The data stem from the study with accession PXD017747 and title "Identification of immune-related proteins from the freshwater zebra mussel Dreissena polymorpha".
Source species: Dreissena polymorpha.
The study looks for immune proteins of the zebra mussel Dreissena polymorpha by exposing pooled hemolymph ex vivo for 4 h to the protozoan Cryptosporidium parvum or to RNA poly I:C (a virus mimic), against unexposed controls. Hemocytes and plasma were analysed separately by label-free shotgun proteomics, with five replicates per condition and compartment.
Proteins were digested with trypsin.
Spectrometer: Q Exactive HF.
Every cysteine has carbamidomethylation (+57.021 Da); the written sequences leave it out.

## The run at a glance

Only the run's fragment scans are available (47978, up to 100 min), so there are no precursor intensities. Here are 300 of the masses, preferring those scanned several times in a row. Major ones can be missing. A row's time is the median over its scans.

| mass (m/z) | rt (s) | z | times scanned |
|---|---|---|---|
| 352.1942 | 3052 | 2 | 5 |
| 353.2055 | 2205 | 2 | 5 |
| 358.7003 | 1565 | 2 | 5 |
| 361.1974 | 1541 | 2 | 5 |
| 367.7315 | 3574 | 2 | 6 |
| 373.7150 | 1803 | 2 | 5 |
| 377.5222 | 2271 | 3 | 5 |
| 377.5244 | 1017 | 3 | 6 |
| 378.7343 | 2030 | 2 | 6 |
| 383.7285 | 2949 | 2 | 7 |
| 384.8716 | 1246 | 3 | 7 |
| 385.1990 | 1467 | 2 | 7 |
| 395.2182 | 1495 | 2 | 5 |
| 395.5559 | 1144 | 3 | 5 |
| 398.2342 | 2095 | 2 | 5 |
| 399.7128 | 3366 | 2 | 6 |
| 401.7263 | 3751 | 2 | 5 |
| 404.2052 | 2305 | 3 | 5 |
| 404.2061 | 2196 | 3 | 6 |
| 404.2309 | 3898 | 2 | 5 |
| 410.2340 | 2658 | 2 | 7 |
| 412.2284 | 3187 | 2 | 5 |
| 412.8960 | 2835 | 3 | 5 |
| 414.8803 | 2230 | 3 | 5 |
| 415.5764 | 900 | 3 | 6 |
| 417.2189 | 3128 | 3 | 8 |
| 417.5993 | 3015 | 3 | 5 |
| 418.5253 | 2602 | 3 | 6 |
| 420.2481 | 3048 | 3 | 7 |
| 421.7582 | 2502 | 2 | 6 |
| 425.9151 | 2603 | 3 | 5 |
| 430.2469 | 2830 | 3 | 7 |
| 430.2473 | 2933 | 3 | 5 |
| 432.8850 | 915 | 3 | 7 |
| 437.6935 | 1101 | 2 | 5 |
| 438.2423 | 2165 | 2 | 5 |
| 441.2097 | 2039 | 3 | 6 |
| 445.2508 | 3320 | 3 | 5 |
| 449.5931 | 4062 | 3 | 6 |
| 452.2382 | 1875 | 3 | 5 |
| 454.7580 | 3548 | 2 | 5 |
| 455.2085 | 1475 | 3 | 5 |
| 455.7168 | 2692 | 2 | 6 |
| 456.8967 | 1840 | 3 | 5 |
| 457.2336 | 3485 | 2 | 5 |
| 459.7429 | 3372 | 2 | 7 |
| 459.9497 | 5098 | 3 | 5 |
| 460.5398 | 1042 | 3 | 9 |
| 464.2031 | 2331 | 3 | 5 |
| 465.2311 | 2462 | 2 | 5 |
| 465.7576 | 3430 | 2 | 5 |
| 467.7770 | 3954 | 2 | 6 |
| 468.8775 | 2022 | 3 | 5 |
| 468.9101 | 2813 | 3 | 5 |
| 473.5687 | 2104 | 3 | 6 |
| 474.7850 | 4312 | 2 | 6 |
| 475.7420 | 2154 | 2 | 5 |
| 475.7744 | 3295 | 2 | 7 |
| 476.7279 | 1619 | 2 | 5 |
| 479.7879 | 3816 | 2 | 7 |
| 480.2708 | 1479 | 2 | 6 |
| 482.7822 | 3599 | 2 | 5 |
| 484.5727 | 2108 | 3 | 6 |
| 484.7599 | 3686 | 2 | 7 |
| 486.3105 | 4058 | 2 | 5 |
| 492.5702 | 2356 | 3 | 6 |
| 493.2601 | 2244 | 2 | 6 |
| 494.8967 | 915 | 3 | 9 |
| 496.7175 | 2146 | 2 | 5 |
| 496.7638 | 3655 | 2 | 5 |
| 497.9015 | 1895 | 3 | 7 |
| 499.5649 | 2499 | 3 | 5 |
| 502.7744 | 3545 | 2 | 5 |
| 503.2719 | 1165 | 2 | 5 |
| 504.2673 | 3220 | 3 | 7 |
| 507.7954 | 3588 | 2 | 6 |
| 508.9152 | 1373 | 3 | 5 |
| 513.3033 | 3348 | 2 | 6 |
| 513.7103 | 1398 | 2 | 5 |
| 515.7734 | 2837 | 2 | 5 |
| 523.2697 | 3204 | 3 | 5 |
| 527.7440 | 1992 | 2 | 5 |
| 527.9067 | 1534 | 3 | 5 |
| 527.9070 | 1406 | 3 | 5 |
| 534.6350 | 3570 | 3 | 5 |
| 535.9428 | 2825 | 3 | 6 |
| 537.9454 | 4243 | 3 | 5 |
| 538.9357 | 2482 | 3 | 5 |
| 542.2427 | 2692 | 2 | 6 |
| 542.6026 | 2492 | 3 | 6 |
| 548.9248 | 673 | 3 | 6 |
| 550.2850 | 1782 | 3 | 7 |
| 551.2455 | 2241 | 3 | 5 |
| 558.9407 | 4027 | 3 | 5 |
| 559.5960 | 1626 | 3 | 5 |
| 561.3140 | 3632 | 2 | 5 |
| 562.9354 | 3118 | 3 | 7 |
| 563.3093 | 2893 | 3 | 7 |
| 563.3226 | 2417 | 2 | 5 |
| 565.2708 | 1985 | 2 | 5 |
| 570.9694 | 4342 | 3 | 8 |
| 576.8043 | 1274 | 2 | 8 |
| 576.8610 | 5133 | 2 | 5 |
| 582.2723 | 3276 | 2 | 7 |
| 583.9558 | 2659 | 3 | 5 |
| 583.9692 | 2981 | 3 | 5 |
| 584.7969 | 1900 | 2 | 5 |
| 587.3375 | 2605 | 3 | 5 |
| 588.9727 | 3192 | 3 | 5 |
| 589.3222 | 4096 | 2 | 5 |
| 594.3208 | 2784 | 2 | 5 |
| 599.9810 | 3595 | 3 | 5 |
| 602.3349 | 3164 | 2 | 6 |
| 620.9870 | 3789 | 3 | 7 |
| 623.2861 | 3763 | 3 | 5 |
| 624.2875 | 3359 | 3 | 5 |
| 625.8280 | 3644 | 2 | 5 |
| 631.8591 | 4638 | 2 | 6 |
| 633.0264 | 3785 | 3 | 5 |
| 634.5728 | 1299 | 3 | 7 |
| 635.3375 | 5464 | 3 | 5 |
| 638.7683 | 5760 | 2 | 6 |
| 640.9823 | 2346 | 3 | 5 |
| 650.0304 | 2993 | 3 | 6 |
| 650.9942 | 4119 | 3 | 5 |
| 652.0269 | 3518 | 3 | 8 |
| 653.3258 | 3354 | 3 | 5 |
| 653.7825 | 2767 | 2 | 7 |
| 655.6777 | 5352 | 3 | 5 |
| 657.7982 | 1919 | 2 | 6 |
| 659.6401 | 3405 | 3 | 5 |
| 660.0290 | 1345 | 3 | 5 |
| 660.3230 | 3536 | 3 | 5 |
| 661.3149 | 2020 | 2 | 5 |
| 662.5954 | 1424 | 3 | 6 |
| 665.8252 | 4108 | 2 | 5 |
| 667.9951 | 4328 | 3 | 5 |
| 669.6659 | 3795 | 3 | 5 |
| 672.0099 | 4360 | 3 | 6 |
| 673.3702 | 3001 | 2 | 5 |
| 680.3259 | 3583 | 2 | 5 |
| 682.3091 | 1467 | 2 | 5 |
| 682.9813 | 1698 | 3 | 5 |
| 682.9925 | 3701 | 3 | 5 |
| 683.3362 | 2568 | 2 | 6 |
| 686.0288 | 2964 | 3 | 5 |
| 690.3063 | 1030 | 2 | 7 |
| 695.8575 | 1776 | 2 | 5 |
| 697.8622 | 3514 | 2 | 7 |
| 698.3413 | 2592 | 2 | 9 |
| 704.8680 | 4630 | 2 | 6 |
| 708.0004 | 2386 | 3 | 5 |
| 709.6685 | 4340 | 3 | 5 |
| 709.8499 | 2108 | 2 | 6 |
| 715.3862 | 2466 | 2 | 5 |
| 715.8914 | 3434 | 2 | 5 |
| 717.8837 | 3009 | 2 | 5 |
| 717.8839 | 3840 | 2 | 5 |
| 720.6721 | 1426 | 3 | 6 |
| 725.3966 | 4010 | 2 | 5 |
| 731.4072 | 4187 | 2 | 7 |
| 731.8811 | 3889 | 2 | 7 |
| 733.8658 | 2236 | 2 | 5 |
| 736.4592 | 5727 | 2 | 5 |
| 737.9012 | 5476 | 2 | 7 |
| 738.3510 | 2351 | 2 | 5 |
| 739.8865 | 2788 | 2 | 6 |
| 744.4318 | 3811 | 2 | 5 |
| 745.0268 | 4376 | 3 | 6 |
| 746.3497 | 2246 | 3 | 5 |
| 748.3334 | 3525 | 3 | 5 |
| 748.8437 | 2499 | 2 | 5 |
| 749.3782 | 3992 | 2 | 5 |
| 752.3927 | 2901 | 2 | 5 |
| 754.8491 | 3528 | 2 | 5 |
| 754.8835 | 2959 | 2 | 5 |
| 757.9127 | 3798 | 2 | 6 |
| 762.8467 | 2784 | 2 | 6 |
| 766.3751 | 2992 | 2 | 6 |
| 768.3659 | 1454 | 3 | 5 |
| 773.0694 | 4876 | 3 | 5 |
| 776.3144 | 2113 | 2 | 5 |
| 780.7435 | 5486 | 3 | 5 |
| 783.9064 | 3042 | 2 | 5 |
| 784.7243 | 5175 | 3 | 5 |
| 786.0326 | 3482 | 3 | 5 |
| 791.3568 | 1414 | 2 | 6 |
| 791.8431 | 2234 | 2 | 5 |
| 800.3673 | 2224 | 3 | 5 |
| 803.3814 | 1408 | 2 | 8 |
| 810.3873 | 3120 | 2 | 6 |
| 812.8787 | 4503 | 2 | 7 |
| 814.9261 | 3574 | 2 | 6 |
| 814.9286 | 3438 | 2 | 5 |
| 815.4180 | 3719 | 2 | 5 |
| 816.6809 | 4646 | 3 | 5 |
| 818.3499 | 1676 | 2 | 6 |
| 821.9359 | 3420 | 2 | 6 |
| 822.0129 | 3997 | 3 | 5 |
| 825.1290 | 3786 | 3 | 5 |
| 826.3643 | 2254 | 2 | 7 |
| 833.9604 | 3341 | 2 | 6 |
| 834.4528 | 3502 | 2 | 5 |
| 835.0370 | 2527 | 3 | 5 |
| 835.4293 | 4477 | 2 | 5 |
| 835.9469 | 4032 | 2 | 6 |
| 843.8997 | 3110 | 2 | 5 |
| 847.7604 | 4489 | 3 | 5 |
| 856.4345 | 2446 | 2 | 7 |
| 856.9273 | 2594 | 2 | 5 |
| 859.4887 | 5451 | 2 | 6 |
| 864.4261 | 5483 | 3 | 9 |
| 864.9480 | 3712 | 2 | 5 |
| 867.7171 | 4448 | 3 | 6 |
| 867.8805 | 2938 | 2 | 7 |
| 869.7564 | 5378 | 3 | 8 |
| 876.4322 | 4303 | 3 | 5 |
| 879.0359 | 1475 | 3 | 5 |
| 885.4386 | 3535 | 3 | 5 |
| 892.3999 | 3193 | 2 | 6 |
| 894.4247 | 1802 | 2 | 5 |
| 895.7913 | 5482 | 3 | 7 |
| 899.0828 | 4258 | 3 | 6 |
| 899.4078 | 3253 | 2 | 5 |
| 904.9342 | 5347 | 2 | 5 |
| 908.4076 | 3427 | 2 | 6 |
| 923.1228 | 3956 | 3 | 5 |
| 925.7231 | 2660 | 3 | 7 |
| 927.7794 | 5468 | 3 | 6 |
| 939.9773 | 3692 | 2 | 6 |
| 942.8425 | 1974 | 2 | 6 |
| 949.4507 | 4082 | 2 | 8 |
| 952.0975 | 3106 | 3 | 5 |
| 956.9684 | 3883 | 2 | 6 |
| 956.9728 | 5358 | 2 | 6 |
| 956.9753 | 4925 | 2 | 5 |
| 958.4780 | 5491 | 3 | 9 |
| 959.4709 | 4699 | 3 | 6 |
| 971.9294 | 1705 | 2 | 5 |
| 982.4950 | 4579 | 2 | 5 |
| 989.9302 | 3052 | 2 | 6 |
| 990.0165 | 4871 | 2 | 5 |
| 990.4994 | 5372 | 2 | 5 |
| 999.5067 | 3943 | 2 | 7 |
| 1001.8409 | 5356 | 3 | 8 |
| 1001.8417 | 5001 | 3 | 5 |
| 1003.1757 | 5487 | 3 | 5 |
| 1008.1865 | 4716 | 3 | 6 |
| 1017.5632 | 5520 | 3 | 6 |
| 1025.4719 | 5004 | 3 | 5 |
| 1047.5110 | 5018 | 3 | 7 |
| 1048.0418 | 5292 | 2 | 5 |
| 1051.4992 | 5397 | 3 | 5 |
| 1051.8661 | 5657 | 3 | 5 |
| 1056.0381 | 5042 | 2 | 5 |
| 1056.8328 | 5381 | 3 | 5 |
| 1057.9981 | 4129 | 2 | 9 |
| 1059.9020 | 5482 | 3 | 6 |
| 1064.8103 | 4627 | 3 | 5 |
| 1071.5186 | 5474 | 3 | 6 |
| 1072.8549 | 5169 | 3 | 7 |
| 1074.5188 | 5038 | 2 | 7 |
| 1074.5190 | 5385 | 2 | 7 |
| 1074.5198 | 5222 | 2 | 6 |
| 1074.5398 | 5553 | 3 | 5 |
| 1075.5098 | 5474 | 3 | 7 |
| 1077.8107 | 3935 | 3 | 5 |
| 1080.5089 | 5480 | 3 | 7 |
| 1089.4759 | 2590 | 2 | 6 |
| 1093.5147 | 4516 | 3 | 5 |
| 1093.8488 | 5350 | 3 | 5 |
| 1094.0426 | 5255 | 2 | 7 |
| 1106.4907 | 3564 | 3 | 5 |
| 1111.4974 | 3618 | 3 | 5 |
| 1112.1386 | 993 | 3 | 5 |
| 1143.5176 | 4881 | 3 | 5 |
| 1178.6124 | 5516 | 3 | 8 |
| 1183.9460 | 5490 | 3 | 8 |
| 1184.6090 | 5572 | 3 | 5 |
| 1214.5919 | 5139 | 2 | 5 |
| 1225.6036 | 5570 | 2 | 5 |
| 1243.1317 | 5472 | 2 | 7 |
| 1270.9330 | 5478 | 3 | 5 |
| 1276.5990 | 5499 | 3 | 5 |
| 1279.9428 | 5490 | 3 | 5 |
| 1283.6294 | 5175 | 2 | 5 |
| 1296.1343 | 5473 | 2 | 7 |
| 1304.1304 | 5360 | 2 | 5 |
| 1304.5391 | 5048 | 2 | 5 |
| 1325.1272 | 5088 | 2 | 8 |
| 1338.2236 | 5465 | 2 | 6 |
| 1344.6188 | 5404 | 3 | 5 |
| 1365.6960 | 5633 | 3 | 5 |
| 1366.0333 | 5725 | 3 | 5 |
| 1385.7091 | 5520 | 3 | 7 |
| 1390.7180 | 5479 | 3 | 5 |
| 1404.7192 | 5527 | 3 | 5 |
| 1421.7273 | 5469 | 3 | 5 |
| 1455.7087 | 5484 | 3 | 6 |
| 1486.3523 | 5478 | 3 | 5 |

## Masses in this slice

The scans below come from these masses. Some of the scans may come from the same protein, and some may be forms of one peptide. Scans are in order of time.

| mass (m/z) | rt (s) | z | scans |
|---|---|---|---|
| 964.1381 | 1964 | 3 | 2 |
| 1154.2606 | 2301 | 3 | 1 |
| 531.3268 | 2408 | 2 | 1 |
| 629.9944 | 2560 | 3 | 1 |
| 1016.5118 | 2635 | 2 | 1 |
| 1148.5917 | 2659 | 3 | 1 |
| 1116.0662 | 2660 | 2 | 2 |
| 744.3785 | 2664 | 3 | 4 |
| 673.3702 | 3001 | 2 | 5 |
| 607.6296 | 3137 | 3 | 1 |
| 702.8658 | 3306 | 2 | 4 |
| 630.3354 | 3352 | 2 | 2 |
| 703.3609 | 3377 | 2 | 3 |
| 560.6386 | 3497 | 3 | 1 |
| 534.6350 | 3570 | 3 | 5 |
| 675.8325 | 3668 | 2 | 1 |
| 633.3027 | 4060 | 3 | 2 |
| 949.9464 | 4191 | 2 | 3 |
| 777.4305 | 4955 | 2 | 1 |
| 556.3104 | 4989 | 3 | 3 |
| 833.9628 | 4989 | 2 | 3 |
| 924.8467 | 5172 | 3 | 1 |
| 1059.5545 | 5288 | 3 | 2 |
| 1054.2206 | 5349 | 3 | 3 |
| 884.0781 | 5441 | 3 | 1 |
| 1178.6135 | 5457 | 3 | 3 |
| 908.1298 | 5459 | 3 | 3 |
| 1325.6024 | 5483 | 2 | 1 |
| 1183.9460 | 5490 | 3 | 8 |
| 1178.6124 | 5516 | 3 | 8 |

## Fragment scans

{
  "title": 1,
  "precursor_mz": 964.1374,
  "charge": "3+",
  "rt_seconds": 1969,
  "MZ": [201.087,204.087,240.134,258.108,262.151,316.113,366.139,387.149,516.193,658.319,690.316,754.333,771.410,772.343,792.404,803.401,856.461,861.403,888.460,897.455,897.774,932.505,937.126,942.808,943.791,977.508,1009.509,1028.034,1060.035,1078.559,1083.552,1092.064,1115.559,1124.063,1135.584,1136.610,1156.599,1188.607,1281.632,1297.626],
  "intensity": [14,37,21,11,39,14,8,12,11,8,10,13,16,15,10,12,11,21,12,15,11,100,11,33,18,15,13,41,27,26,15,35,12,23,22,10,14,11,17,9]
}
Interpreted peaks:
201.087: b2
258.108: b3
262.151: y2
316.113: int EGE
387.149: b4
516.193: b5
658.319: y12-CH4SO^2+
690.316: y12^2+
754.333: b7-H2O
772.343: b7
803.401: y14^2+
856.461: y16-CH4SO^2+
861.403: y8
888.460: y16^2+
942.808: precursor-CH4SO^3+
977.508: y18-CH4SO^2+
1009.509: y18^2+
1028.034: y19-CH4SO^2+
1060.035: y19^2+
1092.064: y20-CH4SO^2+
1115.559: y20-NH3^2+
1124.063: y20^2+
Top hit: AEGEEKQTNQAVLISM(ox)QRPGSQTESR
P(correct): 90%
Protein: Uncharacterized protein (DPMN_108715, A0A9D4K9F4)

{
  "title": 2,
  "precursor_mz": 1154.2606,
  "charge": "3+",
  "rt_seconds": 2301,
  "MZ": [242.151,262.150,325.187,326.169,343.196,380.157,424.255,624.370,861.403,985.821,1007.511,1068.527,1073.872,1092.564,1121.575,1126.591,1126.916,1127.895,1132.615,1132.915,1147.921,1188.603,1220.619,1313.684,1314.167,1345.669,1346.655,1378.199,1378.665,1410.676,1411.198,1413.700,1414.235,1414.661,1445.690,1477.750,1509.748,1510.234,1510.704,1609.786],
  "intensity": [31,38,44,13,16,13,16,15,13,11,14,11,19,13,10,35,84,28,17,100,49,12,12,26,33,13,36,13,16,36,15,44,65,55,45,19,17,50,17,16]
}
Interpreted peaks:
242.151: b2
262.150: y2
325.187: b3-H2O
326.169: b3-NH3
343.196: b3
424.255: b4-H2O
624.370: b6-NH3
861.403: y8
1068.527: b10-NH3
1147.921: precursor-H2O^3+
1345.669: y24^2+
1413.700: y26-CH4SO^2+
1445.690: y26^2+
1477.750: y27-CH4SO^2+
1509.748: y27^2+
1609.786: y29^2+
Top hit: QLTVKAEGEEKQTNQAVLISM(ox)QRPGSQTESR as its M+1 isotope
P(correct): 60%
Alternatives: other (prob. 40%)
Protein: Uncharacterized protein (DPMN_108715, A0A9D4K9F4), if the peptide is right

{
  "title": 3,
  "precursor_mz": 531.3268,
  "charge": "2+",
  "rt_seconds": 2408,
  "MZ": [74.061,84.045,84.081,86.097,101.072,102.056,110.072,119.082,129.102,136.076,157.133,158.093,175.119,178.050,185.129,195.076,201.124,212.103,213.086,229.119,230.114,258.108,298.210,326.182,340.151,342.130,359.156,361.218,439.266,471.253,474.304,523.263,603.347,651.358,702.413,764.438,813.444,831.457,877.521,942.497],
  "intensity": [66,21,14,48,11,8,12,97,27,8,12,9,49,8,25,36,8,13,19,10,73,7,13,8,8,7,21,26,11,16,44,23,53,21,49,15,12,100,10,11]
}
Interpreted peaks:
84.045: Q-NH3 immonium
84.081: K-NH3 immonium
86.097: L/I immonium
101.072: Q immonium
136.076: Y immonium
157.133: a2
158.093: y1-NH3
175.119: y1
185.129: b2
298.210: b3
326.182: y5^2+
439.266: y7^2+
523.263: y4
651.358: y5
764.438: y6
877.521: y7
Top hit: IALLKGYQR
P(correct): 99%
Protein: Uncharacterized protein (DPMN_108715, A0A9D4K9F4)

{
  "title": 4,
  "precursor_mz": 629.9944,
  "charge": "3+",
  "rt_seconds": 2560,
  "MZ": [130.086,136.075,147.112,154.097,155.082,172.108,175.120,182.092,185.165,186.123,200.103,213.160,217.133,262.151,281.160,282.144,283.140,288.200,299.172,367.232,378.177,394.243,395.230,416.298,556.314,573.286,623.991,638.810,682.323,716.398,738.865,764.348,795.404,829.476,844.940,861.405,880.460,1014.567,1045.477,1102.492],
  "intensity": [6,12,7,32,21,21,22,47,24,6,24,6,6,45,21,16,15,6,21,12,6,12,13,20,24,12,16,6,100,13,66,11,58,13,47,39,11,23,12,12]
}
Interpreted peaks:
155.082: int PG
172.108: a2
175.120: y1
182.092: b2-H2O
185.165: int VL-CO
200.103: b2
213.160: int VL
262.151: y2
281.160: b3-H2O
282.144: b3-NH3
299.172: b3
394.243: b4-H2O
395.230: b4-NH3
573.286: y10^2+
623.991: precursor-H2O^3+
638.810: y11^2+
682.323: y12^2+
738.865: y13^2+
764.348: y7
795.404: y14^2+
844.940: y15^2+
861.405: y8
880.460: y16^2+
Top hit: QAVLISMQRPGSQTESR
P(correct): 99%
Protein: Uncharacterized protein (DPMN_108715, A0A9D4K9F4)

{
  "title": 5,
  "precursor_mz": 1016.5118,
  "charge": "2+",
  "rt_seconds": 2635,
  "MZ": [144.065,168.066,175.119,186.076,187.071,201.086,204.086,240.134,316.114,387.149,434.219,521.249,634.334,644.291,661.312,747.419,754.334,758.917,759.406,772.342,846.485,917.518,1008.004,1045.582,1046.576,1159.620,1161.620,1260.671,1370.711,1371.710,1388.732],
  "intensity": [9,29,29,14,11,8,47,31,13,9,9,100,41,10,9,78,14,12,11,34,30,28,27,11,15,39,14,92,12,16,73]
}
Against scan 1, the neutral mass is about 858.38 Da lighter. The peaks in common include scan 1's b2, b4 and b7.
Interpreted peaks:
175.119: y1
187.071: int EG
201.086: b2
316.114: int EGE
387.149: b4
434.219: y3
521.249: y4
634.334: y5
644.291: b6
747.419: y6
754.334: b7-H2O
758.917: y13^2+
772.342: b7
846.485: y7
917.518: y8
1008.004: precursor-NH3^2+
1045.582: y9
1159.620: y10
1260.671: y11
1370.711: y12-H2O
1371.710: y12-NH3
1388.732: y12
Top hit: AEGEEKQTNQAVLISMQR
P(correct): 99%
Protein: Uncharacterized protein (DPMN_108715, A0A9D4K9F4)

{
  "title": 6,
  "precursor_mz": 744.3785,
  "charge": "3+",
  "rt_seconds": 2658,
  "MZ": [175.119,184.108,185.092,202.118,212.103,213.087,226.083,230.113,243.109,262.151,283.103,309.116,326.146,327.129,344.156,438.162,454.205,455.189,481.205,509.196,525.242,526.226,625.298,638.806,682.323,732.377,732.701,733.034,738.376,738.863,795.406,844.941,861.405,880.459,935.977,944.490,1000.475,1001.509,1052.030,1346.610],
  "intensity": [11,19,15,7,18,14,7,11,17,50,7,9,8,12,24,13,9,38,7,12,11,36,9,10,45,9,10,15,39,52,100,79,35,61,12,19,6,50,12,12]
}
Compared with scan 4, the neutral mass is about 343.15 Da heavier. Recurring here: scan 4's y2, y8, y11^2+, y12^2+, y13^2+, y14^2+, y15^2+ and y16^2+.
Interpreted peaks:
175.119: y1
202.118: a2
212.103: b2-H2O
213.087: b2-NH3
230.113: b2
243.109: int NQ
262.151: y2
326.146: b3-H2O
327.129: b3-NH3
344.156: b3
454.205: b4-H2O
455.189: b4-NH3
525.242: b5-H2O
526.226: b5-NH3
625.298: b6-NH3
638.806: y11^2+
682.323: y12^2+
738.376: precursor-H2O^3+
738.863: y13^2+
795.406: y14^2+
844.941: y15^2+
861.405: y8
880.459: y16^2+
935.977: y17-NH3^2+
944.490: y17^2+
1000.475: y9-NH3
1001.509: y18^2+
1052.030: y19^2+
1346.610: y12-NH3
Top hit: QTNQAVLISMQRPGSQTESR
P(correct): 99%
Protein: Uncharacterized protein (DPMN_108715, A0A9D4K9F4)

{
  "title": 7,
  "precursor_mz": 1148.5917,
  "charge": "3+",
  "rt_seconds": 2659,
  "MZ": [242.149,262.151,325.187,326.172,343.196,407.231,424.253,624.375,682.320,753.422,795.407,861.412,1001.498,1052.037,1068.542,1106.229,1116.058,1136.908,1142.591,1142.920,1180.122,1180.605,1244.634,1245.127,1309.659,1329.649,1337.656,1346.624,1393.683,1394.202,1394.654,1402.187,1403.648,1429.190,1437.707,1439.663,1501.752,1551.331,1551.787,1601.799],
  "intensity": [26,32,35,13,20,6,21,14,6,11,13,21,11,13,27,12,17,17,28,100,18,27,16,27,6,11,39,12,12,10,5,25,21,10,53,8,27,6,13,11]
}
Against scan 6, the neutral mass is about 1212.64 Da heavier. Shared peaks include that scan's y2, y8, y12^2+, y14^2+, y18^2+ and y19^2+.
Interpreted peaks:
242.149: b2
262.151: y2
325.187: b3-H2O
326.172: b3-NH3
343.196: b3
424.253: b4-H2O
624.375: b6-NH3
682.320: y12^2+
753.422: b7-NH3
795.407: y14^2+
861.412: y8
1001.498: y18^2+
1052.037: y19^2+
1116.058: y20^2+
1142.591: precursor-H2O^3+
1142.920: precursor-NH3^3+
1180.122: y21^2+
1244.634: y22^2+
1245.127: y22^2+ 13C
1337.656: y24^2+
1346.624: y12-NH3
1393.683: y25-NH3^2+
1402.187: y25^2+
1429.190: y26-NH3^2+
1437.707: y26^2+
1501.752: y27^2+
1601.799: y29^2+
Top hit: QLTVKAEGEEKQTNQAVLISMQRPGSQTESR
P(correct): 99%
Protein: Uncharacterized protein (DPMN_108715, A0A9D4K9F4)

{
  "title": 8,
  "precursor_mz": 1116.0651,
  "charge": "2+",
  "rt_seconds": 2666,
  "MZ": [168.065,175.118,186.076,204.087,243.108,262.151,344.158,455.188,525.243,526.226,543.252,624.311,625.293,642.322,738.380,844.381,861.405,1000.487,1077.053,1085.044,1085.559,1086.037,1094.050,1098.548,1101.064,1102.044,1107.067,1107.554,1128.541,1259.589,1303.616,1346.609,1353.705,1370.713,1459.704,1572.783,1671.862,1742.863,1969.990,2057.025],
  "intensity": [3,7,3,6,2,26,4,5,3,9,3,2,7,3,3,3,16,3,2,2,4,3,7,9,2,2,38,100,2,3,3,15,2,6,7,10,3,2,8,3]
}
The same neutral mass as scan 6, in a different charge state and at about the same time. Recurring here: that scan's b3, y1, y2 and y8.
Interpreted peaks:
175.118: y1
243.108: int NQ
262.151: y2
344.158: b3
455.188: b4-NH3
525.243: b5-H2O
526.226: b5-NH3
543.252: b5
624.311: b6-H2O
625.293: b6-NH3
642.322: b6
738.380: b7-NH3
844.381: y8-NH3
861.405: y8
1000.487: y9-NH3
1107.067: precursor-H2O^2+
1107.554: precursor-NH3^2+
1128.541: y10-NH3
1259.589: y11-NH3
1346.609: y12-NH3
1353.705: b12-NH3
1370.713: b12
1459.704: y13-NH3
1572.783: y14-NH3
1671.862: y15-NH3
1742.863: y16-NH3
1969.990: b18
2057.025: b19
Top hit: QTNQAVLISMQRPGSQTESR
P(correct): 90%
Protein: Uncharacterized protein (DPMN_108715, A0A9D4K9F4)

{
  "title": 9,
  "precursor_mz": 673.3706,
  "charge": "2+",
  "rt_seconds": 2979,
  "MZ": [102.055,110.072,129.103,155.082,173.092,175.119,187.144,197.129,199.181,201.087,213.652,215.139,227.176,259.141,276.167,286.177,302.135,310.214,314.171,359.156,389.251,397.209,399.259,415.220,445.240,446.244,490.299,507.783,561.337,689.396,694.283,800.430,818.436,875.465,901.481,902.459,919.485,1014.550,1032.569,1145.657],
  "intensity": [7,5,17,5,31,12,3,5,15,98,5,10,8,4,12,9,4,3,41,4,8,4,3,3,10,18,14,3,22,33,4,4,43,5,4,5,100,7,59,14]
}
Interpreted peaks:
102.055: E immonium
173.092: a2
175.119: y1
187.144: int LT-CO
197.129: int LT-H2O
199.181: int IL-CO
201.087: b2
215.139: int LT
227.176: int IL
259.141: y2-NH3
276.167: y2
286.177: a3
314.171: b3
359.156: int TEQ
389.251: y3
490.299: y4
507.783: y9-H2O^2+
561.337: y5
689.396: y6
800.430: y7-H2O
818.436: y7
901.481: y8-H2O
902.459: y8-NH3
919.485: y8
1014.550: y9-H2O
1032.569: y9
1145.657: y10
Top hit: AEILTEQATITR
P(correct): 99%
Protein: Uncharacterized protein (DPMN_108715, A0A9D4K9F4)

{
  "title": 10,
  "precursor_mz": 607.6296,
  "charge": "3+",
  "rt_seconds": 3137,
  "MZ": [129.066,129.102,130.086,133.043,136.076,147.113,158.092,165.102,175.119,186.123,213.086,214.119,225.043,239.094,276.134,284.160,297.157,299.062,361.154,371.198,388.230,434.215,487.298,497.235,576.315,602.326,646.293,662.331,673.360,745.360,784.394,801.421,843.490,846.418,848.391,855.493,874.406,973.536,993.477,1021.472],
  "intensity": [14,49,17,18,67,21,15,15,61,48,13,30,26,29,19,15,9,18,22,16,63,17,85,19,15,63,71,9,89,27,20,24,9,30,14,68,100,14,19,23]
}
Interpreted peaks: -
Top hit: unknown
Some peaks fit a peptide that may have been co-isolated: YNRPDVEFQADVGGVR (3+), giving y1 175.119, y4 388.230, b3 434.215, y5 487.298, y6 602.326, b5 646.293, y7 673.360, b6 745.360, y8 801.421, b7 874.406, b8 1021.472

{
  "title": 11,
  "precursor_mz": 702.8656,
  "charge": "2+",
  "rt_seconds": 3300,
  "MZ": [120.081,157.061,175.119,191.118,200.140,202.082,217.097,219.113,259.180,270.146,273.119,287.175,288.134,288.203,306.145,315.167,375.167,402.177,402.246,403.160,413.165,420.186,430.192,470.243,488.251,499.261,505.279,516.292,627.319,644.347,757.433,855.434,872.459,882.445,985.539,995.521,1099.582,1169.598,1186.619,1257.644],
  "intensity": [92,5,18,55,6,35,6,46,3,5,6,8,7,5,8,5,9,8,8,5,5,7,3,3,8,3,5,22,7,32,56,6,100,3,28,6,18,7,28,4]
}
Interpreted peaks:
120.081: F immonium
175.119: y1
191.118: a2
202.082: int SN
219.113: b2
273.119: int ASN
288.134: b3-H2O
288.203: y2
306.145: b3
315.167: int SNI
402.177: b4-H2O
402.246: y3
403.160: b4-NH3
420.186: b4
430.192: int SNID
499.261: y4-NH3
516.292: y4
627.319: y5-NH3
644.347: y5
757.433: y6
855.434: y7-NH3
872.459: y7
985.539: y8
1099.582: y9
1169.598: y10-NH3
1186.619: y10
1257.644: y11
Top hit: FASNIDLQNNIR
P(correct): 99%
Protein: Uncharacterized protein (DPMN_108715, A0A9D4K9F4)

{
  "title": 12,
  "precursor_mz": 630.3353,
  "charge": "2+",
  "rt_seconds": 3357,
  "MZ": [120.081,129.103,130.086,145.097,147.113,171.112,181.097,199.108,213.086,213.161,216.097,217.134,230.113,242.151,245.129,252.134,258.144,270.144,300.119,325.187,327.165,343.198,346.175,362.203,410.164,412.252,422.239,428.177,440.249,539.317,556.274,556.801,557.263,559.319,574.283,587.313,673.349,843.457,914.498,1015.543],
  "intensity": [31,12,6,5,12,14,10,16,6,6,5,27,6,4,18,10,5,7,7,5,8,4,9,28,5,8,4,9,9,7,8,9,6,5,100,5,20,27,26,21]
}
Interpreted peaks:
120.081: F immonium
129.103: y1-H2O
130.086: y1-NH3
147.113: y1
171.112: int GL
181.097: int PT-H2O
199.108: int PT
213.086: int PD
213.161: int LV
216.097: int SQ
217.134: a2
230.113: int TAG
242.151: int AGL
245.129: b2
252.134: int PTA-H2O
258.144: y2-NH3
270.144: int PTA
300.119: int PDS
327.165: int PTAG
343.198: int TAGL
346.175: b3
362.203: y3
428.177: int PDSQ
440.249: int PTAGL
539.317: int PTAGLV
556.274: y5-H2O
556.801: y11^2+
574.283: y5
587.313: b6
673.349: y6
843.457: y8
914.498: y9
1015.543: y10
Top hit: FPTAGLVPDSQK
P(correct): 99%
Protein: Uncharacterized protein (DPMN_108715, A0A9D4K9F4)

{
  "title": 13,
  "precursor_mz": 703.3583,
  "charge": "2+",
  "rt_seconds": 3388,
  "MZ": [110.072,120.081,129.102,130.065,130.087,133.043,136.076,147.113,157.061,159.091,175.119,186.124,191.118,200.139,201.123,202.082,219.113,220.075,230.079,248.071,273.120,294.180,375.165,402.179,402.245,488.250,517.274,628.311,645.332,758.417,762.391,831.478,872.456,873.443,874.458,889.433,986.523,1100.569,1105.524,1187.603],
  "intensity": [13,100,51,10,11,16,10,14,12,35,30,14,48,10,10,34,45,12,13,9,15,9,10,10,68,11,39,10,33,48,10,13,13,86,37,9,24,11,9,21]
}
Against scan 11, this peptide measures about 0.99 Da heavier. Recurring here: scan 11's b2, y1 and y3. Shifted by that mass: that scan's y4 to 517.274, y5 to 645.332, y6 to 758.417, y7 to 873.443, y8 to 986.523.
Interpreted peaks:
120.081: F immonium
175.119: y1
191.118: a2
202.082: int SN
219.113: b2
230.079: int N(deam)N
273.120: int ASN
402.179: b4-H2O
402.245: y3
517.274: y4
628.311: y5-NH3
645.332: y5
758.417: y6
873.443: y7
889.433: b8
986.523: y8
1100.569: y9
1187.603: y10
Top hit: FASNIDLQN(deam)NIR
P(correct): 98%
Protein: Uncharacterized protein (DPMN_108715, A0A9D4K9F4)

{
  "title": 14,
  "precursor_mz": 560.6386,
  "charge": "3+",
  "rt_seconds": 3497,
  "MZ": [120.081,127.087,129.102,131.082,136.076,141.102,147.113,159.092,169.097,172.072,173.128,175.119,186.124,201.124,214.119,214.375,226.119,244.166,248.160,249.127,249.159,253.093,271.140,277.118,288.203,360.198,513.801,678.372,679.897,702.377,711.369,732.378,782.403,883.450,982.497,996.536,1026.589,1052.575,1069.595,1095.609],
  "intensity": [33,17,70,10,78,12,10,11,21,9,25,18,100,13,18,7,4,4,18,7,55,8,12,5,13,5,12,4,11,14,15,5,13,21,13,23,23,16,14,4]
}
Interpreted peaks:
129.102: y1-H2O
136.076: Y immonium
147.113: y1
186.124: a2
214.119: b2
248.160: y2
271.140: int GNV
711.369: y6
782.403: y7
883.450: y8
996.536: y9
1095.609: y10
Top hit: NVSLGNVLTAGYKDTK
P(correct): 99%
Protein: Dipeptidyl peptidase 3 (DPMN_086530, A0A9D4QVA4)

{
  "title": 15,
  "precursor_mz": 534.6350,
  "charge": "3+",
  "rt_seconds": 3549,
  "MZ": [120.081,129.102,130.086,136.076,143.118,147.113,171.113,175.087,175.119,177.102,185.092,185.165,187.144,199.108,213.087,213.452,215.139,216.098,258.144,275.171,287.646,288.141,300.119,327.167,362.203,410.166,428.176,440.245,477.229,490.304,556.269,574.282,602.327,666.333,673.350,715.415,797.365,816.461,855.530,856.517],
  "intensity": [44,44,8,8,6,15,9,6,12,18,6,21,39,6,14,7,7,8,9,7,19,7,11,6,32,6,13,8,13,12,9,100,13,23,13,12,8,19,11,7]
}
Against scan 12, the neutral mass is about 342.23 Da heavier. The peaks in common include that scan's y1, y3, y5 and y6.
Interpreted peaks:
120.081: F immonium
129.102: y1-H2O
130.086: y1-NH3
143.118: int GL-CO
147.113: y1
171.113: int GL
185.092: int PD-CO
187.144: a2
199.108: int PT
213.087: int PD
215.139: b2
216.098: int SQ
258.144: y2-NH3
275.171: y2
287.646: y5^2+
300.119: int PDS
327.167: int PTAG
362.203: y3
428.176: int PDSQ
477.229: y4
490.304: b4
556.269: y5-H2O
574.282: y5
673.350: y6
816.461: b8
Top hit: TIKFPTAGLVPDSQK
P(correct): 99%
Protein: Uncharacterized protein (DPMN_108715, A0A9D4K9F4)

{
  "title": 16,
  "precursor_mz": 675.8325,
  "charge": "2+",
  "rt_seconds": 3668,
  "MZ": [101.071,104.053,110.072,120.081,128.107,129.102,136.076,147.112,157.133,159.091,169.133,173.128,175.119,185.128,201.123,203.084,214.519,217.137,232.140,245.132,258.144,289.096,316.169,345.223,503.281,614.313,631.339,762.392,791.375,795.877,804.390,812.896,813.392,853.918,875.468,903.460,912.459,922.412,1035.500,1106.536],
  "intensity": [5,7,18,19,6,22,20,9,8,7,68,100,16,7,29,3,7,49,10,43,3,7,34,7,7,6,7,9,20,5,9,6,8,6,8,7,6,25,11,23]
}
Interpreted peaks:
101.071: Q immonium
104.053: M immonium
129.102: y1-H2O
147.112: y1
217.137: a2
245.132: b2
258.144: y2-H2O
316.169: b3
503.281: y4
614.313: y5-NH3
631.339: y5
791.375: y6
922.412: y7
1035.500: y8
1106.536: y9
Top hit: LMALMCQNLEK
P(correct): 99%
Protein: Dipeptidyl peptidase 3 (DPMN_086530, A0A9D4QVA4)

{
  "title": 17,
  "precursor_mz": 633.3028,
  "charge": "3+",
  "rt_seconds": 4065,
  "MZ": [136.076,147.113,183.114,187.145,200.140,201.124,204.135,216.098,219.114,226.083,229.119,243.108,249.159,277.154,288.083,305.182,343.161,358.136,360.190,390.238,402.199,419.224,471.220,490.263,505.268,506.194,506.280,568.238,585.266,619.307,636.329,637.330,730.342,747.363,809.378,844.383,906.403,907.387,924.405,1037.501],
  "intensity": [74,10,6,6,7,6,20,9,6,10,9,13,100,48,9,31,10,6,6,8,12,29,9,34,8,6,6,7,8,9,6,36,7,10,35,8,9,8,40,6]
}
Interpreted peaks:
136.076: Y immonium
147.113: y1
201.124: int LD-CO
204.135: y2
216.098: int NT
219.114: int FA
229.119: int LD
243.108: int NQ
249.159: a2
277.154: b2
288.083: int DGD
305.182: y3
343.161: int LDN
358.136: int DNQ
390.238: b3
402.199: y4-NH3
419.224: y4
471.220: int LDNQ
490.263: y5
505.268: b4
619.307: b5
637.330: y6
730.342: b6-NH3
747.363: b6
809.378: y8
844.383: b7-NH3
906.403: y9-H2O
907.387: y9-NH3
924.405: y9
Top hit: YILDNQNLDGDFANTGK
P(correct): 99%
Protein: Uncharacterized protein (DPMN_108715, A0A9D4K9F4)

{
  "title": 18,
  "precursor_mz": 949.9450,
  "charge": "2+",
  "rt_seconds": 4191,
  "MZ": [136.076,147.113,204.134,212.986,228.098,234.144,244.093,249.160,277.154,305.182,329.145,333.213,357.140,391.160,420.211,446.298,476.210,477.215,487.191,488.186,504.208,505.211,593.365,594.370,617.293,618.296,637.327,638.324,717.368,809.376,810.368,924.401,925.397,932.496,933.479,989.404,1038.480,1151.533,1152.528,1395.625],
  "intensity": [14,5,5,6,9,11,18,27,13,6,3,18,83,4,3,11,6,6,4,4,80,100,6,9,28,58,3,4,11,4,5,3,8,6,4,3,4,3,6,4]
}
Against scan 17, the neutral mass is about 0.99 Da heavier. Shared peaks include that scan's b2, y1, y2 and y3. Moved by the same mass: scan 17's y4 to 420.211, y6 to 638.324, y8 to 810.368, y9 to 925.397.
Interpreted peaks:
136.076: Y immonium
147.113: y1
204.134: y2
249.160: a2
277.154: b2
305.182: y3
420.211: y4
638.324: y6
810.368: y8
925.397: y9
1038.480: y10
1152.528: y11
Top hit: YILDNQNLDGDFAN(deam)TGK
P(correct): 98%
Protein: Uncharacterized protein (DPMN_108715, A0A9D4K9F4)

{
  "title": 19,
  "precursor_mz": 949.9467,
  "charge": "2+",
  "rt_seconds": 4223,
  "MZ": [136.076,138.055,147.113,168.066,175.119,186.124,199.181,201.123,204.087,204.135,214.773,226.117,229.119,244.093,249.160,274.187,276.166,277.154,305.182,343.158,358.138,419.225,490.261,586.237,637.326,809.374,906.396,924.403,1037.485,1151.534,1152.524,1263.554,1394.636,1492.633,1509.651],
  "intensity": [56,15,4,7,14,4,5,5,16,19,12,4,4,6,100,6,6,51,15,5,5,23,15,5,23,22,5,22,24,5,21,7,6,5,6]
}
The same precursor as scan 18. A modification may sit on another residue here, which would move the fragments between the two sites. Recurring here: that scan's b2, y1, y2, y3 and y11.
Interpreted peaks:
136.076: Y immonium
147.113: y1
186.124: y2-H2O
201.123: int LD-CO
204.135: y2
229.119: int LD
244.093: int QN(deam)
249.160: a2
277.154: b2
305.182: y3
343.158: int LDN
358.138: int DNQ
419.225: y4
490.261: y5
637.326: y6
809.374: y8
906.396: y9-H2O
924.403: y9
1037.485: y10
1152.524: y11
1263.554: y12-NH3
1394.636: y13
1492.633: y14-NH3
1509.651: y14
Top hit: YILDNQN(deam)LDGDFANTGK
P(correct): 70%
Alternatives: YILDN(deam)QNLDGDFANTGK (prob. 15%); YILDNQ(deam)NLDGDFANTGK (prob. 10%)
The doubt is over which residue is modified.
Protein: Uncharacterized protein (DPMN_108715, A0A9D4K9F4)

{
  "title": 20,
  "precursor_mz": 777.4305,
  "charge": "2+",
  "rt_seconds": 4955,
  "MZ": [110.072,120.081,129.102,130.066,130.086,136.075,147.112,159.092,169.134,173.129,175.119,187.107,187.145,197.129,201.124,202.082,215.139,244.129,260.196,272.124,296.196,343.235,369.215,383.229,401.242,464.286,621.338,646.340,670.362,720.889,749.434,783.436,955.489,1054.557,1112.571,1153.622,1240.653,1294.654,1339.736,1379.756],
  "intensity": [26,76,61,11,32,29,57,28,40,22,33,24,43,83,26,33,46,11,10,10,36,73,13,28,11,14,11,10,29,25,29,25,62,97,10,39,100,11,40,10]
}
Interpreted peaks: -
Top hit: no peptide assigned

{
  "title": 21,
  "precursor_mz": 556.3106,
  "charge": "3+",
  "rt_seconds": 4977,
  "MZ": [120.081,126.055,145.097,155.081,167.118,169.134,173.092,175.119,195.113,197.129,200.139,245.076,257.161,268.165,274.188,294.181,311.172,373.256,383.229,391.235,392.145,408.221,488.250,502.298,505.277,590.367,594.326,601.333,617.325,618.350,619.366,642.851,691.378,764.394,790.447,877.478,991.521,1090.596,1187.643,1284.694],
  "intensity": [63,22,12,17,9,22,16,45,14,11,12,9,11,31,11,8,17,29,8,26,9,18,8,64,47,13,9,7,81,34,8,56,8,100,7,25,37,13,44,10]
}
Interpreted peaks:
120.081: F immonium
145.097: a2
155.081: b2-H2O
167.118: int PP-CO
169.134: int PV-CO
173.092: b2
175.119: y1
195.113: int PP
197.129: int PV
245.076: int DE
257.161: y2-NH3
268.165: b3-H2O
274.188: y2
294.181: int PPV
311.172: int PVN
373.256: y3
383.229: b4
391.235: int PPPV
392.145: int FDE
408.221: int PPVN
502.298: y4
505.277: int PPPVN
594.326: y10^2+
617.325: y5
642.851: y11^2+
691.378: y12^2+
764.394: y6
790.447: b8
877.478: y7
991.521: y8
1090.596: y9
1187.643: y10
1284.694: y11
Top hit: ATIPPPVNIFDEVVR
P(correct): 99%
Protein: Uncharacterized protein (DPMN_108715, A0A9D4K9F4)

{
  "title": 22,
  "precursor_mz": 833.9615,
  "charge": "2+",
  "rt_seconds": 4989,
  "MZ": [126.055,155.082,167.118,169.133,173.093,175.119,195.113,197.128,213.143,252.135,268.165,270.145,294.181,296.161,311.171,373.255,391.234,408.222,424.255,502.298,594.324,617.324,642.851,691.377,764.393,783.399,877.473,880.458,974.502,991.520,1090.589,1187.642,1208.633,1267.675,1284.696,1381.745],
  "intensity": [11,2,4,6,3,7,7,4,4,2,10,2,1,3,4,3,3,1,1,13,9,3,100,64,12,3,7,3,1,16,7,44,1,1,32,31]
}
The same neutral mass as scan 21, in a different charge state and at about the same time. The peaks in common include scan 21's y7, y8, y9, y10, y10^2+, y11, y11^2+ and y12^2+.
Interpreted peaks:
155.082: b2-H2O
167.118: int PP-CO
169.133: int PV-CO
173.093: b2
175.119: y1
195.113: int PP
197.128: int PV
268.165: b3-H2O
294.181: int PPV
311.171: int PVN
373.255: y3
391.234: int PPPV
408.222: int PPVN
424.255: int PVNI
502.298: y4
594.324: y10^2+
617.324: y5
642.851: y11^2+
691.377: y12^2+
764.393: y6
877.473: y7
974.502: y8-NH3
991.520: y8
1090.589: y9
1187.642: y10
1267.675: y11-NH3
1284.696: y11
1381.745: y12
Top hit: ATIPPPVNIFDEVVR
P(correct): 99%
Protein: Uncharacterized protein (DPMN_108715, A0A9D4K9F4)

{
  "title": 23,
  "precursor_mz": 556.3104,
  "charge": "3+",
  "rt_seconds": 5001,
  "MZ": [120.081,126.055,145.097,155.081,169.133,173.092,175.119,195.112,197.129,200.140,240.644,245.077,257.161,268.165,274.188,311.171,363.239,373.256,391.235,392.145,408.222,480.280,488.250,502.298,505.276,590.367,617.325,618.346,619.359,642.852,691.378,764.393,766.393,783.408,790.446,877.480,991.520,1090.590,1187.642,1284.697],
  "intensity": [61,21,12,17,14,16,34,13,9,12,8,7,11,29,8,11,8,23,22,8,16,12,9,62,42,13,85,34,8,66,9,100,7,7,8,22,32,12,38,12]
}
Same precursor as scan 21 and at about the same time. The peaks in common include scan 21's y6, y7, y8, y9, y10, y11, y11^2+ and y12^2+.
Interpreted peaks:
120.081: F immonium
145.097: a2
155.081: b2-H2O
169.133: int PV-CO
173.092: b2
175.119: y1
195.112: int PP
197.129: int PV
245.077: int DE
257.161: y2-NH3
268.165: b3-H2O
274.188: y2
311.171: int PVN
373.256: y3
391.235: int PPPV
392.145: int FDE
408.222: int PPVN
480.280: b5
502.298: y4
505.276: int PPPVN
617.325: y5
642.852: y11^2+
691.378: y12^2+
764.393: y6
790.446: b8
877.480: y7
991.520: y8
1090.590: y9
1187.642: y10
1284.697: y11
Top hit: ATIPPPVNIFDEVVR
P(correct): 99%
Protein: Uncharacterized protein (DPMN_108715, A0A9D4K9F4)

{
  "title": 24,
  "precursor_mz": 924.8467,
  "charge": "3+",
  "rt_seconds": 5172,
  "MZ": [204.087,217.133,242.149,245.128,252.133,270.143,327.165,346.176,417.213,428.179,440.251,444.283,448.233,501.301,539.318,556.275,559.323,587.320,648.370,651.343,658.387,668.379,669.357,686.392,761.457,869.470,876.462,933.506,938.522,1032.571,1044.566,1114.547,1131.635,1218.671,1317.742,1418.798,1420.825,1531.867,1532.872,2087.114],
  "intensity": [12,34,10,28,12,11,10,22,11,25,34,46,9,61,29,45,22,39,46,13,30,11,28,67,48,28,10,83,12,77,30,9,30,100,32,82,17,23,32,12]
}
Compared with scan 12, the neutral mass is about 1512.86 Da heavier. Recurring here: scan 12's b2, b3 and b6. Shifted by that mass: that scan's y5 to 2087.114 (y20 here).
Interpreted peaks:
217.133: a2
242.149: y5-H2O^2+
245.128: b2
252.133: int PTA-H2O
270.143: int PTA
327.165: int PTAG
346.176: b3
417.213: b4
428.179: int PDSQ
440.251: int PTAGL
444.283: y4
501.301: y5
539.318: int PTAGLV
556.275: int PDSQK
559.323: a6
587.320: b6
648.370: y6
658.387: a7
668.379: b7-H2O
669.357: b13-NH3^2+
686.392: b7
761.457: y7
933.506: y9
1032.571: y10
1131.635: y11
1218.671: y12
1317.742: y13
1418.798: y14
1531.867: y15
1532.872: y15 13C
2087.114: y20
Top hit: FPTAGLVPDSQKITVSVVGDLFGPSLK
P(correct): 99%
Protein: Uncharacterized protein (DPMN_108715, A0A9D4K9F4)

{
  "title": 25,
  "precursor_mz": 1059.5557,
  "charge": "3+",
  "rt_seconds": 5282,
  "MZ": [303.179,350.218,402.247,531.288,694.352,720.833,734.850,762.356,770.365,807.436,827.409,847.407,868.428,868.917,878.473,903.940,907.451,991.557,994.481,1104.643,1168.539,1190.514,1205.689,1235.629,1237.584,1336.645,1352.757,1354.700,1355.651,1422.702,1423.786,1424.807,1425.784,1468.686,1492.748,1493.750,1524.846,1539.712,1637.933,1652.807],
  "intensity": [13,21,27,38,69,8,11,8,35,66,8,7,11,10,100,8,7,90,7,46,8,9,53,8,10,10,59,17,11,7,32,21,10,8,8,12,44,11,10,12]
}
Interpreted peaks:
303.179: y2
350.218: b3
402.247: y3
531.288: y4
694.352: y5
734.850: b15^2+
770.365: b16^2+
807.436: y6
868.428: b18-H2O^2+
868.917: b18-NH3^2+
878.473: y7
903.940: b19-H2O^2+
907.451: b9
991.557: y8
994.481: b10
1104.643: y9
1168.539: b12
1205.689: y10
1336.645: b14-H2O
1352.757: y11
1423.786: y12
1468.686: b15
1492.748: b29-H2O^2+
1524.846: y13
1539.712: b16
1637.933: y14
1652.807: b17
Top hit: VIHPAM(ox)QGGSSSSVNALTAFTLIALYEVQR
P(correct): 99%
Protein: Uncharacterized protein (DPMN_108715, A0A9D4K9F4)

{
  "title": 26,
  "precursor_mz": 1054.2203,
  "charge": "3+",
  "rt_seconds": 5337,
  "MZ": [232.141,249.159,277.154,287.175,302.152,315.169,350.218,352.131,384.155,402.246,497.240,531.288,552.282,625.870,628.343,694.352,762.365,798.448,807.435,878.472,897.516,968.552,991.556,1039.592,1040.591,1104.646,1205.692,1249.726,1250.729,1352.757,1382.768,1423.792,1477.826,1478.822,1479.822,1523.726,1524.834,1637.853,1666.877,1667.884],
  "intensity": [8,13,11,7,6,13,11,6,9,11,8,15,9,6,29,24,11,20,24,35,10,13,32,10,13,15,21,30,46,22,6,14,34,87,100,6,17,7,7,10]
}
Against scan 25, the neutral mass is about 16.01 Da lighter. Recurring here: that scan's y6, y7, y8, y9, y10, y11, y12 and y13. Moved by the same mass, divided by the ion's charge: that scan's b16 to 1523.726, b16^2+ to 762.365.
Interpreted peaks:
350.218: b3
402.246: y3
531.288: y4
694.352: y5
762.365: b16^2+
807.435: y6
878.472: y7
991.556: y8
1104.646: y9
1205.692: y10
1352.757: y11
1423.792: y12
1523.726: b16
1524.834: y13
Top hit: VIHPAMQGGSSSSVNALTAFTLIALYEVQR
P(correct): 90%
Protein: Uncharacterized protein (DPMN_108715, A0A9D4K9F4)

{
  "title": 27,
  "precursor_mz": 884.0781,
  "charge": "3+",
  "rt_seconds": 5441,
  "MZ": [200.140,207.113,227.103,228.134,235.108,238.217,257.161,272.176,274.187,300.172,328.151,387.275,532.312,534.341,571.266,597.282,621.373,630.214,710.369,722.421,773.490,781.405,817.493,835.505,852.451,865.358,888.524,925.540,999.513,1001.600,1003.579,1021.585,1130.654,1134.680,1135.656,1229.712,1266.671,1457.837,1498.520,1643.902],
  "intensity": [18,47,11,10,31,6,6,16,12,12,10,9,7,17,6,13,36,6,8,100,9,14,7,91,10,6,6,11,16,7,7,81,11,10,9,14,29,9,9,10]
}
Interpreted peaks:
207.113: int SF-CO
235.108: int SF
257.161: y2-NH3
272.176: int LW-CO
274.187: y2
300.172: int LW
387.275: y3
534.341: y4
621.373: y5
722.421: y6
817.493: y7-H2O
835.505: y7
1003.579: y8-H2O
1021.585: y8
Top hit: GDGSFSNFGDADDSGSLWLTSFIVR
P(correct): 90%
Protein: Uncharacterized protein (DPMN_108715, A0A9D4K9F4)

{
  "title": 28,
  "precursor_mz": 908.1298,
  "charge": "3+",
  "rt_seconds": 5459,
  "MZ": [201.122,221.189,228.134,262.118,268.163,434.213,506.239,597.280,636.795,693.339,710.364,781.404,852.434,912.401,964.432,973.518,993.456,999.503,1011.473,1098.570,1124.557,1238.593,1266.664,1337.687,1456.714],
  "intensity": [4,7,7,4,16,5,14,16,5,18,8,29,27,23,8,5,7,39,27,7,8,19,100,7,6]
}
Interpreted peaks:
228.134: int LN
262.118: int NF
268.163: int PAV
434.213: y3
597.280: y4
693.339: y5-NH3
710.364: y5
781.404: y6
852.434: y7
912.401: b9
993.456: b10-H2O
999.503: y8
1011.473: b10
1098.570: y9
1124.557: b11
1238.593: b12
1266.664: y11
1337.687: y12
1456.714: b14
Top hit: IPDGTGEQNVLNFAPAVFAALYMQR
P(correct): 99%
Protein: Uncharacterized protein (DPMN_108715, A0A9D4K9F4)

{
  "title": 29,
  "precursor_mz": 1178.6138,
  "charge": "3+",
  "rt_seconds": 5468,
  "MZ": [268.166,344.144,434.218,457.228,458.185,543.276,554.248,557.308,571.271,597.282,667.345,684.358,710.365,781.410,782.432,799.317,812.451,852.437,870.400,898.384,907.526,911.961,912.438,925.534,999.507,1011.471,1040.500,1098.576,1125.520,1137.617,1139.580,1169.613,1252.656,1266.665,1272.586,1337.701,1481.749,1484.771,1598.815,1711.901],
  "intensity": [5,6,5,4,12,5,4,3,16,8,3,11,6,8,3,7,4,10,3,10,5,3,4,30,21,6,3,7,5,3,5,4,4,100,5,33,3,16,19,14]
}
Compared with scan 28, this peptide measures about 811.45 Da heavier. The peaks in common include scan 28's y4, y5, y6, y7, y8, y9, y11 and y12.
Interpreted peaks:
268.166: int PAV
344.144: int IDD
434.218: y3
457.228: int IDDL
458.185: b4
543.276: a5
554.248: b5-NH3
557.308: int PAVFAA
571.271: b5
597.282: y4
684.358: b6
710.365: y5
781.410: y6
812.451: b7
852.437: y7
907.526: b8-H2O
911.961: b17^2+
925.534: b8
999.507: y8
1098.576: y9
1137.617: b10
1169.613: y10
1266.665: y11
1337.701: y12
1481.749: b14
1484.771: y13
1598.815: y14
1711.901: y15
Top hit: NIDDLIKIPDGTGEQNVLNFAPAVFAALYMQR
P(correct): 99%
Protein: Uncharacterized protein (DPMN_108715, A0A9D4K9F4)

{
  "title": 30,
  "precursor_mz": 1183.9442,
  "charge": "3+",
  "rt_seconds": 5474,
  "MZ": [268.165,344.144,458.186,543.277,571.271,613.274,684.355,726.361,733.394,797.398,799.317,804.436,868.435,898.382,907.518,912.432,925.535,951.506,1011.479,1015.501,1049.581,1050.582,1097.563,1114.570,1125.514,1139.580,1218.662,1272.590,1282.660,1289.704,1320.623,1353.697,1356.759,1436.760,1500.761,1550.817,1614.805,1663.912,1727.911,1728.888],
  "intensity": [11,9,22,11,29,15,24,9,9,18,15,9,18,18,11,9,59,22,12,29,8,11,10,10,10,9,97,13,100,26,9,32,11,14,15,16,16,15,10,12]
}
Against scan 29, the neutral mass is about 15.99 Da heavier. Shared peaks include that scan's b4, b5, b6 and b8. Moved by the same mass: that scan's y4 to 613.274, y5 to 726.361, y6 to 797.398, y7 to 868.435, y8 to 1015.501.
Interpreted peaks:
268.165: int PAV
344.144: int IDD
458.186: b4
543.277: a5
571.271: b5
613.274: y4
684.355: b6
726.361: y5
733.394: y6-CH4SO
797.398: y6
804.436: y7-CH4SO
868.435: y7
907.518: b8-H2O
925.535: b8
951.506: y8-CH4SO
1015.501: y8
1114.570: y9
1218.662: y11-CH4SO
1282.660: y11
1289.704: y12-CH4SO
1353.697: y12
1436.760: y13-CH4SO
1500.761: y13
1550.817: y14-CH4SO
1614.805: y14
Top hit: NIDDLIKIPDGTGEQNVLNFAPAVFAALYM(ox)QR
P(correct): 99%
Protein: Uncharacterized protein (DPMN_108715, A0A9D4K9F4)

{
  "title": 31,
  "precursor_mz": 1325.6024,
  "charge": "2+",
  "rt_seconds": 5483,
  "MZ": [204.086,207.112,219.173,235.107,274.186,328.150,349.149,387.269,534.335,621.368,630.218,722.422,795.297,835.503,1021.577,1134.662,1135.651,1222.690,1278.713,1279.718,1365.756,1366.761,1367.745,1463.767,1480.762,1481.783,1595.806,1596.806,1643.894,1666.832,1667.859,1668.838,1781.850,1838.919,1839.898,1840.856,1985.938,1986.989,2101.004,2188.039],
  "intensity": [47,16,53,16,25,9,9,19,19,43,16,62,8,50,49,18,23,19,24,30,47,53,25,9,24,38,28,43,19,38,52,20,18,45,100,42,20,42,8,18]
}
Same neutral mass as scan 27, at another charge. Recurring here: scan 27's y2, y3, y4, y5, y6, y7 and y8.
Interpreted peaks:
207.112: int SF-CO
235.107: int SF
274.186: y2
349.149: int FSN
387.269: y3
534.335: y4
621.368: y5
722.422: y6
795.297: b8-NH3
835.503: y7
1021.577: y8
1134.662: y9
1278.713: y11
1279.718: y11 13C
1365.756: y12
1366.761: y12 13C
1463.767: y13-NH3
1480.762: y13
1595.806: y14
1596.806: y14 13C
1666.832: y15
1781.850: y16
1838.919: y17
1985.938: y18
Top hit: GDGSFSNFGDADDSGSLWLTSFIVR
P(correct): 99%
Protein: Uncharacterized protein (DPMN_108715, A0A9D4K9F4)

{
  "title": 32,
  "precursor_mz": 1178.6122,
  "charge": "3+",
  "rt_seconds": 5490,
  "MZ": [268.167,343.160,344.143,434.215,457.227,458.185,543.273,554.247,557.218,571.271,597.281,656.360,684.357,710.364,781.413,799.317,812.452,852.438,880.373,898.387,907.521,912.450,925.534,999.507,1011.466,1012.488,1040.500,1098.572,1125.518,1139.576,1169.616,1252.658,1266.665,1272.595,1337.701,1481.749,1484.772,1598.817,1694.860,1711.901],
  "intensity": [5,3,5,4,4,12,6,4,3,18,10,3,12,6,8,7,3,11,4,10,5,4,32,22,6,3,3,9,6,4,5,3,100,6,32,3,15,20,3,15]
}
The same precursor as scan 29 and at about the same time. The peaks in common include that scan's y8, y9, y10, y11, y12, y13, y14 and y15.
Interpreted peaks:
268.167: int PAV
343.160: b3
344.143: int IDD
434.215: y3
457.227: int IDDL
458.185: b4
543.273: a5
554.247: b5-NH3
557.218: int PDGTGE
571.271: b5
597.281: y4
656.360: a6
684.357: b6
710.364: y5
812.452: b7
852.438: y7
907.521: b8-H2O
925.534: b8
999.507: y8
1098.572: y9
1169.616: y10
1266.665: y11
1337.701: y12
1481.749: b14
1484.772: y13
1598.817: y14
1694.860: y15-NH3
1711.901: y15
Top hit: NIDDLIKIPDGTGEQNVLNFAPAVFAALYMQR
P(correct): 99%
Protein: Uncharacterized protein (DPMN_108715, A0A9D4K9F4)

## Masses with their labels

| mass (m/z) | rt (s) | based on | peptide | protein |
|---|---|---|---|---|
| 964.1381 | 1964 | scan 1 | AEGEEKQTNQAVLISM(ox)QRPGSQTESR | Uncharacterized protein (A0A9D4K9F4) |
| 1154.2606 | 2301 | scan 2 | QLTVKAEGEEKQTNQAVLISM(ox)QRPGSQTESR as its M+1 isotope (uncertain) | Uncharacterized protein (A0A9D4K9F4), if the peptide is right |
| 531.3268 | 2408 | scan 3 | IALLKGYQR | Uncharacterized protein (A0A9D4K9F4) |
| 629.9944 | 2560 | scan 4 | QAVLISMQRPGSQTESR | Uncharacterized protein (A0A9D4K9F4) |
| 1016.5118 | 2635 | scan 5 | AEGEEKQTNQAVLISMQR | Uncharacterized protein (A0A9D4K9F4) |
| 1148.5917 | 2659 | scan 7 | QLTVKAEGEEKQTNQAVLISMQRPGSQTESR | Uncharacterized protein (A0A9D4K9F4) |
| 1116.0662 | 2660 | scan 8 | QTNQAVLISMQRPGSQTESR | Uncharacterized protein (A0A9D4K9F4) |
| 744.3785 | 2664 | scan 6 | QTNQAVLISMQRPGSQTESR | Uncharacterized protein (A0A9D4K9F4) |
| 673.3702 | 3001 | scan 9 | AEILTEQATITR | Uncharacterized protein (A0A9D4K9F4) |
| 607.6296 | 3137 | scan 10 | unknown | - |
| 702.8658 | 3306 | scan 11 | FASNIDLQNNIR | Uncharacterized protein (A0A9D4K9F4) |
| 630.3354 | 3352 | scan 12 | FPTAGLVPDSQK | Uncharacterized protein (A0A9D4K9F4) |
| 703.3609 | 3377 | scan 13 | FASNIDLQN(deam)NIR | Uncharacterized protein (A0A9D4K9F4) |
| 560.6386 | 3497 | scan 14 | NVSLGNVLTAGYKDTK | Dipeptidyl peptidase 3 (A0A9D4QVA4) |
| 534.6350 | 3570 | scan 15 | TIKFPTAGLVPDSQK | Uncharacterized protein (A0A9D4K9F4) |
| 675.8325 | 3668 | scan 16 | LMALMCQNLEK | Dipeptidyl peptidase 3 (A0A9D4QVA4) |
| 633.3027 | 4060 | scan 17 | YILDNQNLDGDFANTGK | Uncharacterized protein (A0A9D4K9F4) |
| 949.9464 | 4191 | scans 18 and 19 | YILDNQNLDGDFAN(deam)TGK | Uncharacterized protein (A0A9D4K9F4) |
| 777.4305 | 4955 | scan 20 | unknown | - |
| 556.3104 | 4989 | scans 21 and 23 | ATIPPPVNIFDEVVR | Uncharacterized protein (A0A9D4K9F4) |
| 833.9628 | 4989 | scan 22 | ATIPPPVNIFDEVVR | Uncharacterized protein (A0A9D4K9F4) |
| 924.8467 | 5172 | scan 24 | FPTAGLVPDSQKITVSVVGDLFGPSLK | Uncharacterized protein (A0A9D4K9F4) |
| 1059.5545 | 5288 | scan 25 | VIHPAM(ox)QGGSSSSVNALTAFTLIALYEVQR | Uncharacterized protein (A0A9D4K9F4) |
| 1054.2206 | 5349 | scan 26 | VIHPAMQGGSSSSVNALTAFTLIALYEVQR | Uncharacterized protein (A0A9D4K9F4) |
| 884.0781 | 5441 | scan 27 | GDGSFSNFGDADDSGSLWLTSFIVR | Uncharacterized protein (A0A9D4K9F4) |
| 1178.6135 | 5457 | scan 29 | NIDDLIKIPDGTGEQNVLNFAPAVFAALYMQR | Uncharacterized protein (A0A9D4K9F4) |
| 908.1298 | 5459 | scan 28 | IPDGTGEQNVLNFAPAVFAALYMQR | Uncharacterized protein (A0A9D4K9F4) |
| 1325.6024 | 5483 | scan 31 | GDGSFSNFGDADDSGSLWLTSFIVR | Uncharacterized protein (A0A9D4K9F4) |
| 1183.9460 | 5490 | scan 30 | NIDDLIKIPDGTGEQNVLNFAPAVFAALYM(ox)QR | Uncharacterized protein (A0A9D4K9F4) |
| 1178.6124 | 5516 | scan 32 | NIDDLIKIPDGTGEQNVLNFAPAVFAALYMQR | Uncharacterized protein (A0A9D4K9F4) |

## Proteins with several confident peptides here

- Scans 1, 3, 4, 5, 6, 7, 8, 9, 11, 12, 13, 15, 17, 18, 19, 21, 22, 23, 24, 25, 26, 27, 28, 29, 30, 31 and 32: 17 peptides of Uncharacterized protein (DPMN_108715, A0A9D4K9F4). These scans cover residues 905-1012, 1016-1036, 1043-1067 and 1075-1133 of its 1146 residues. Scan 2 may belong here too.
- Scans 14 and 16: 2 peptides of Dipeptidyl peptidase 3 (DPMN_086530, A0A9D4QVA4). These scans cover residues 280-290 and 432-447 of its 459 residues.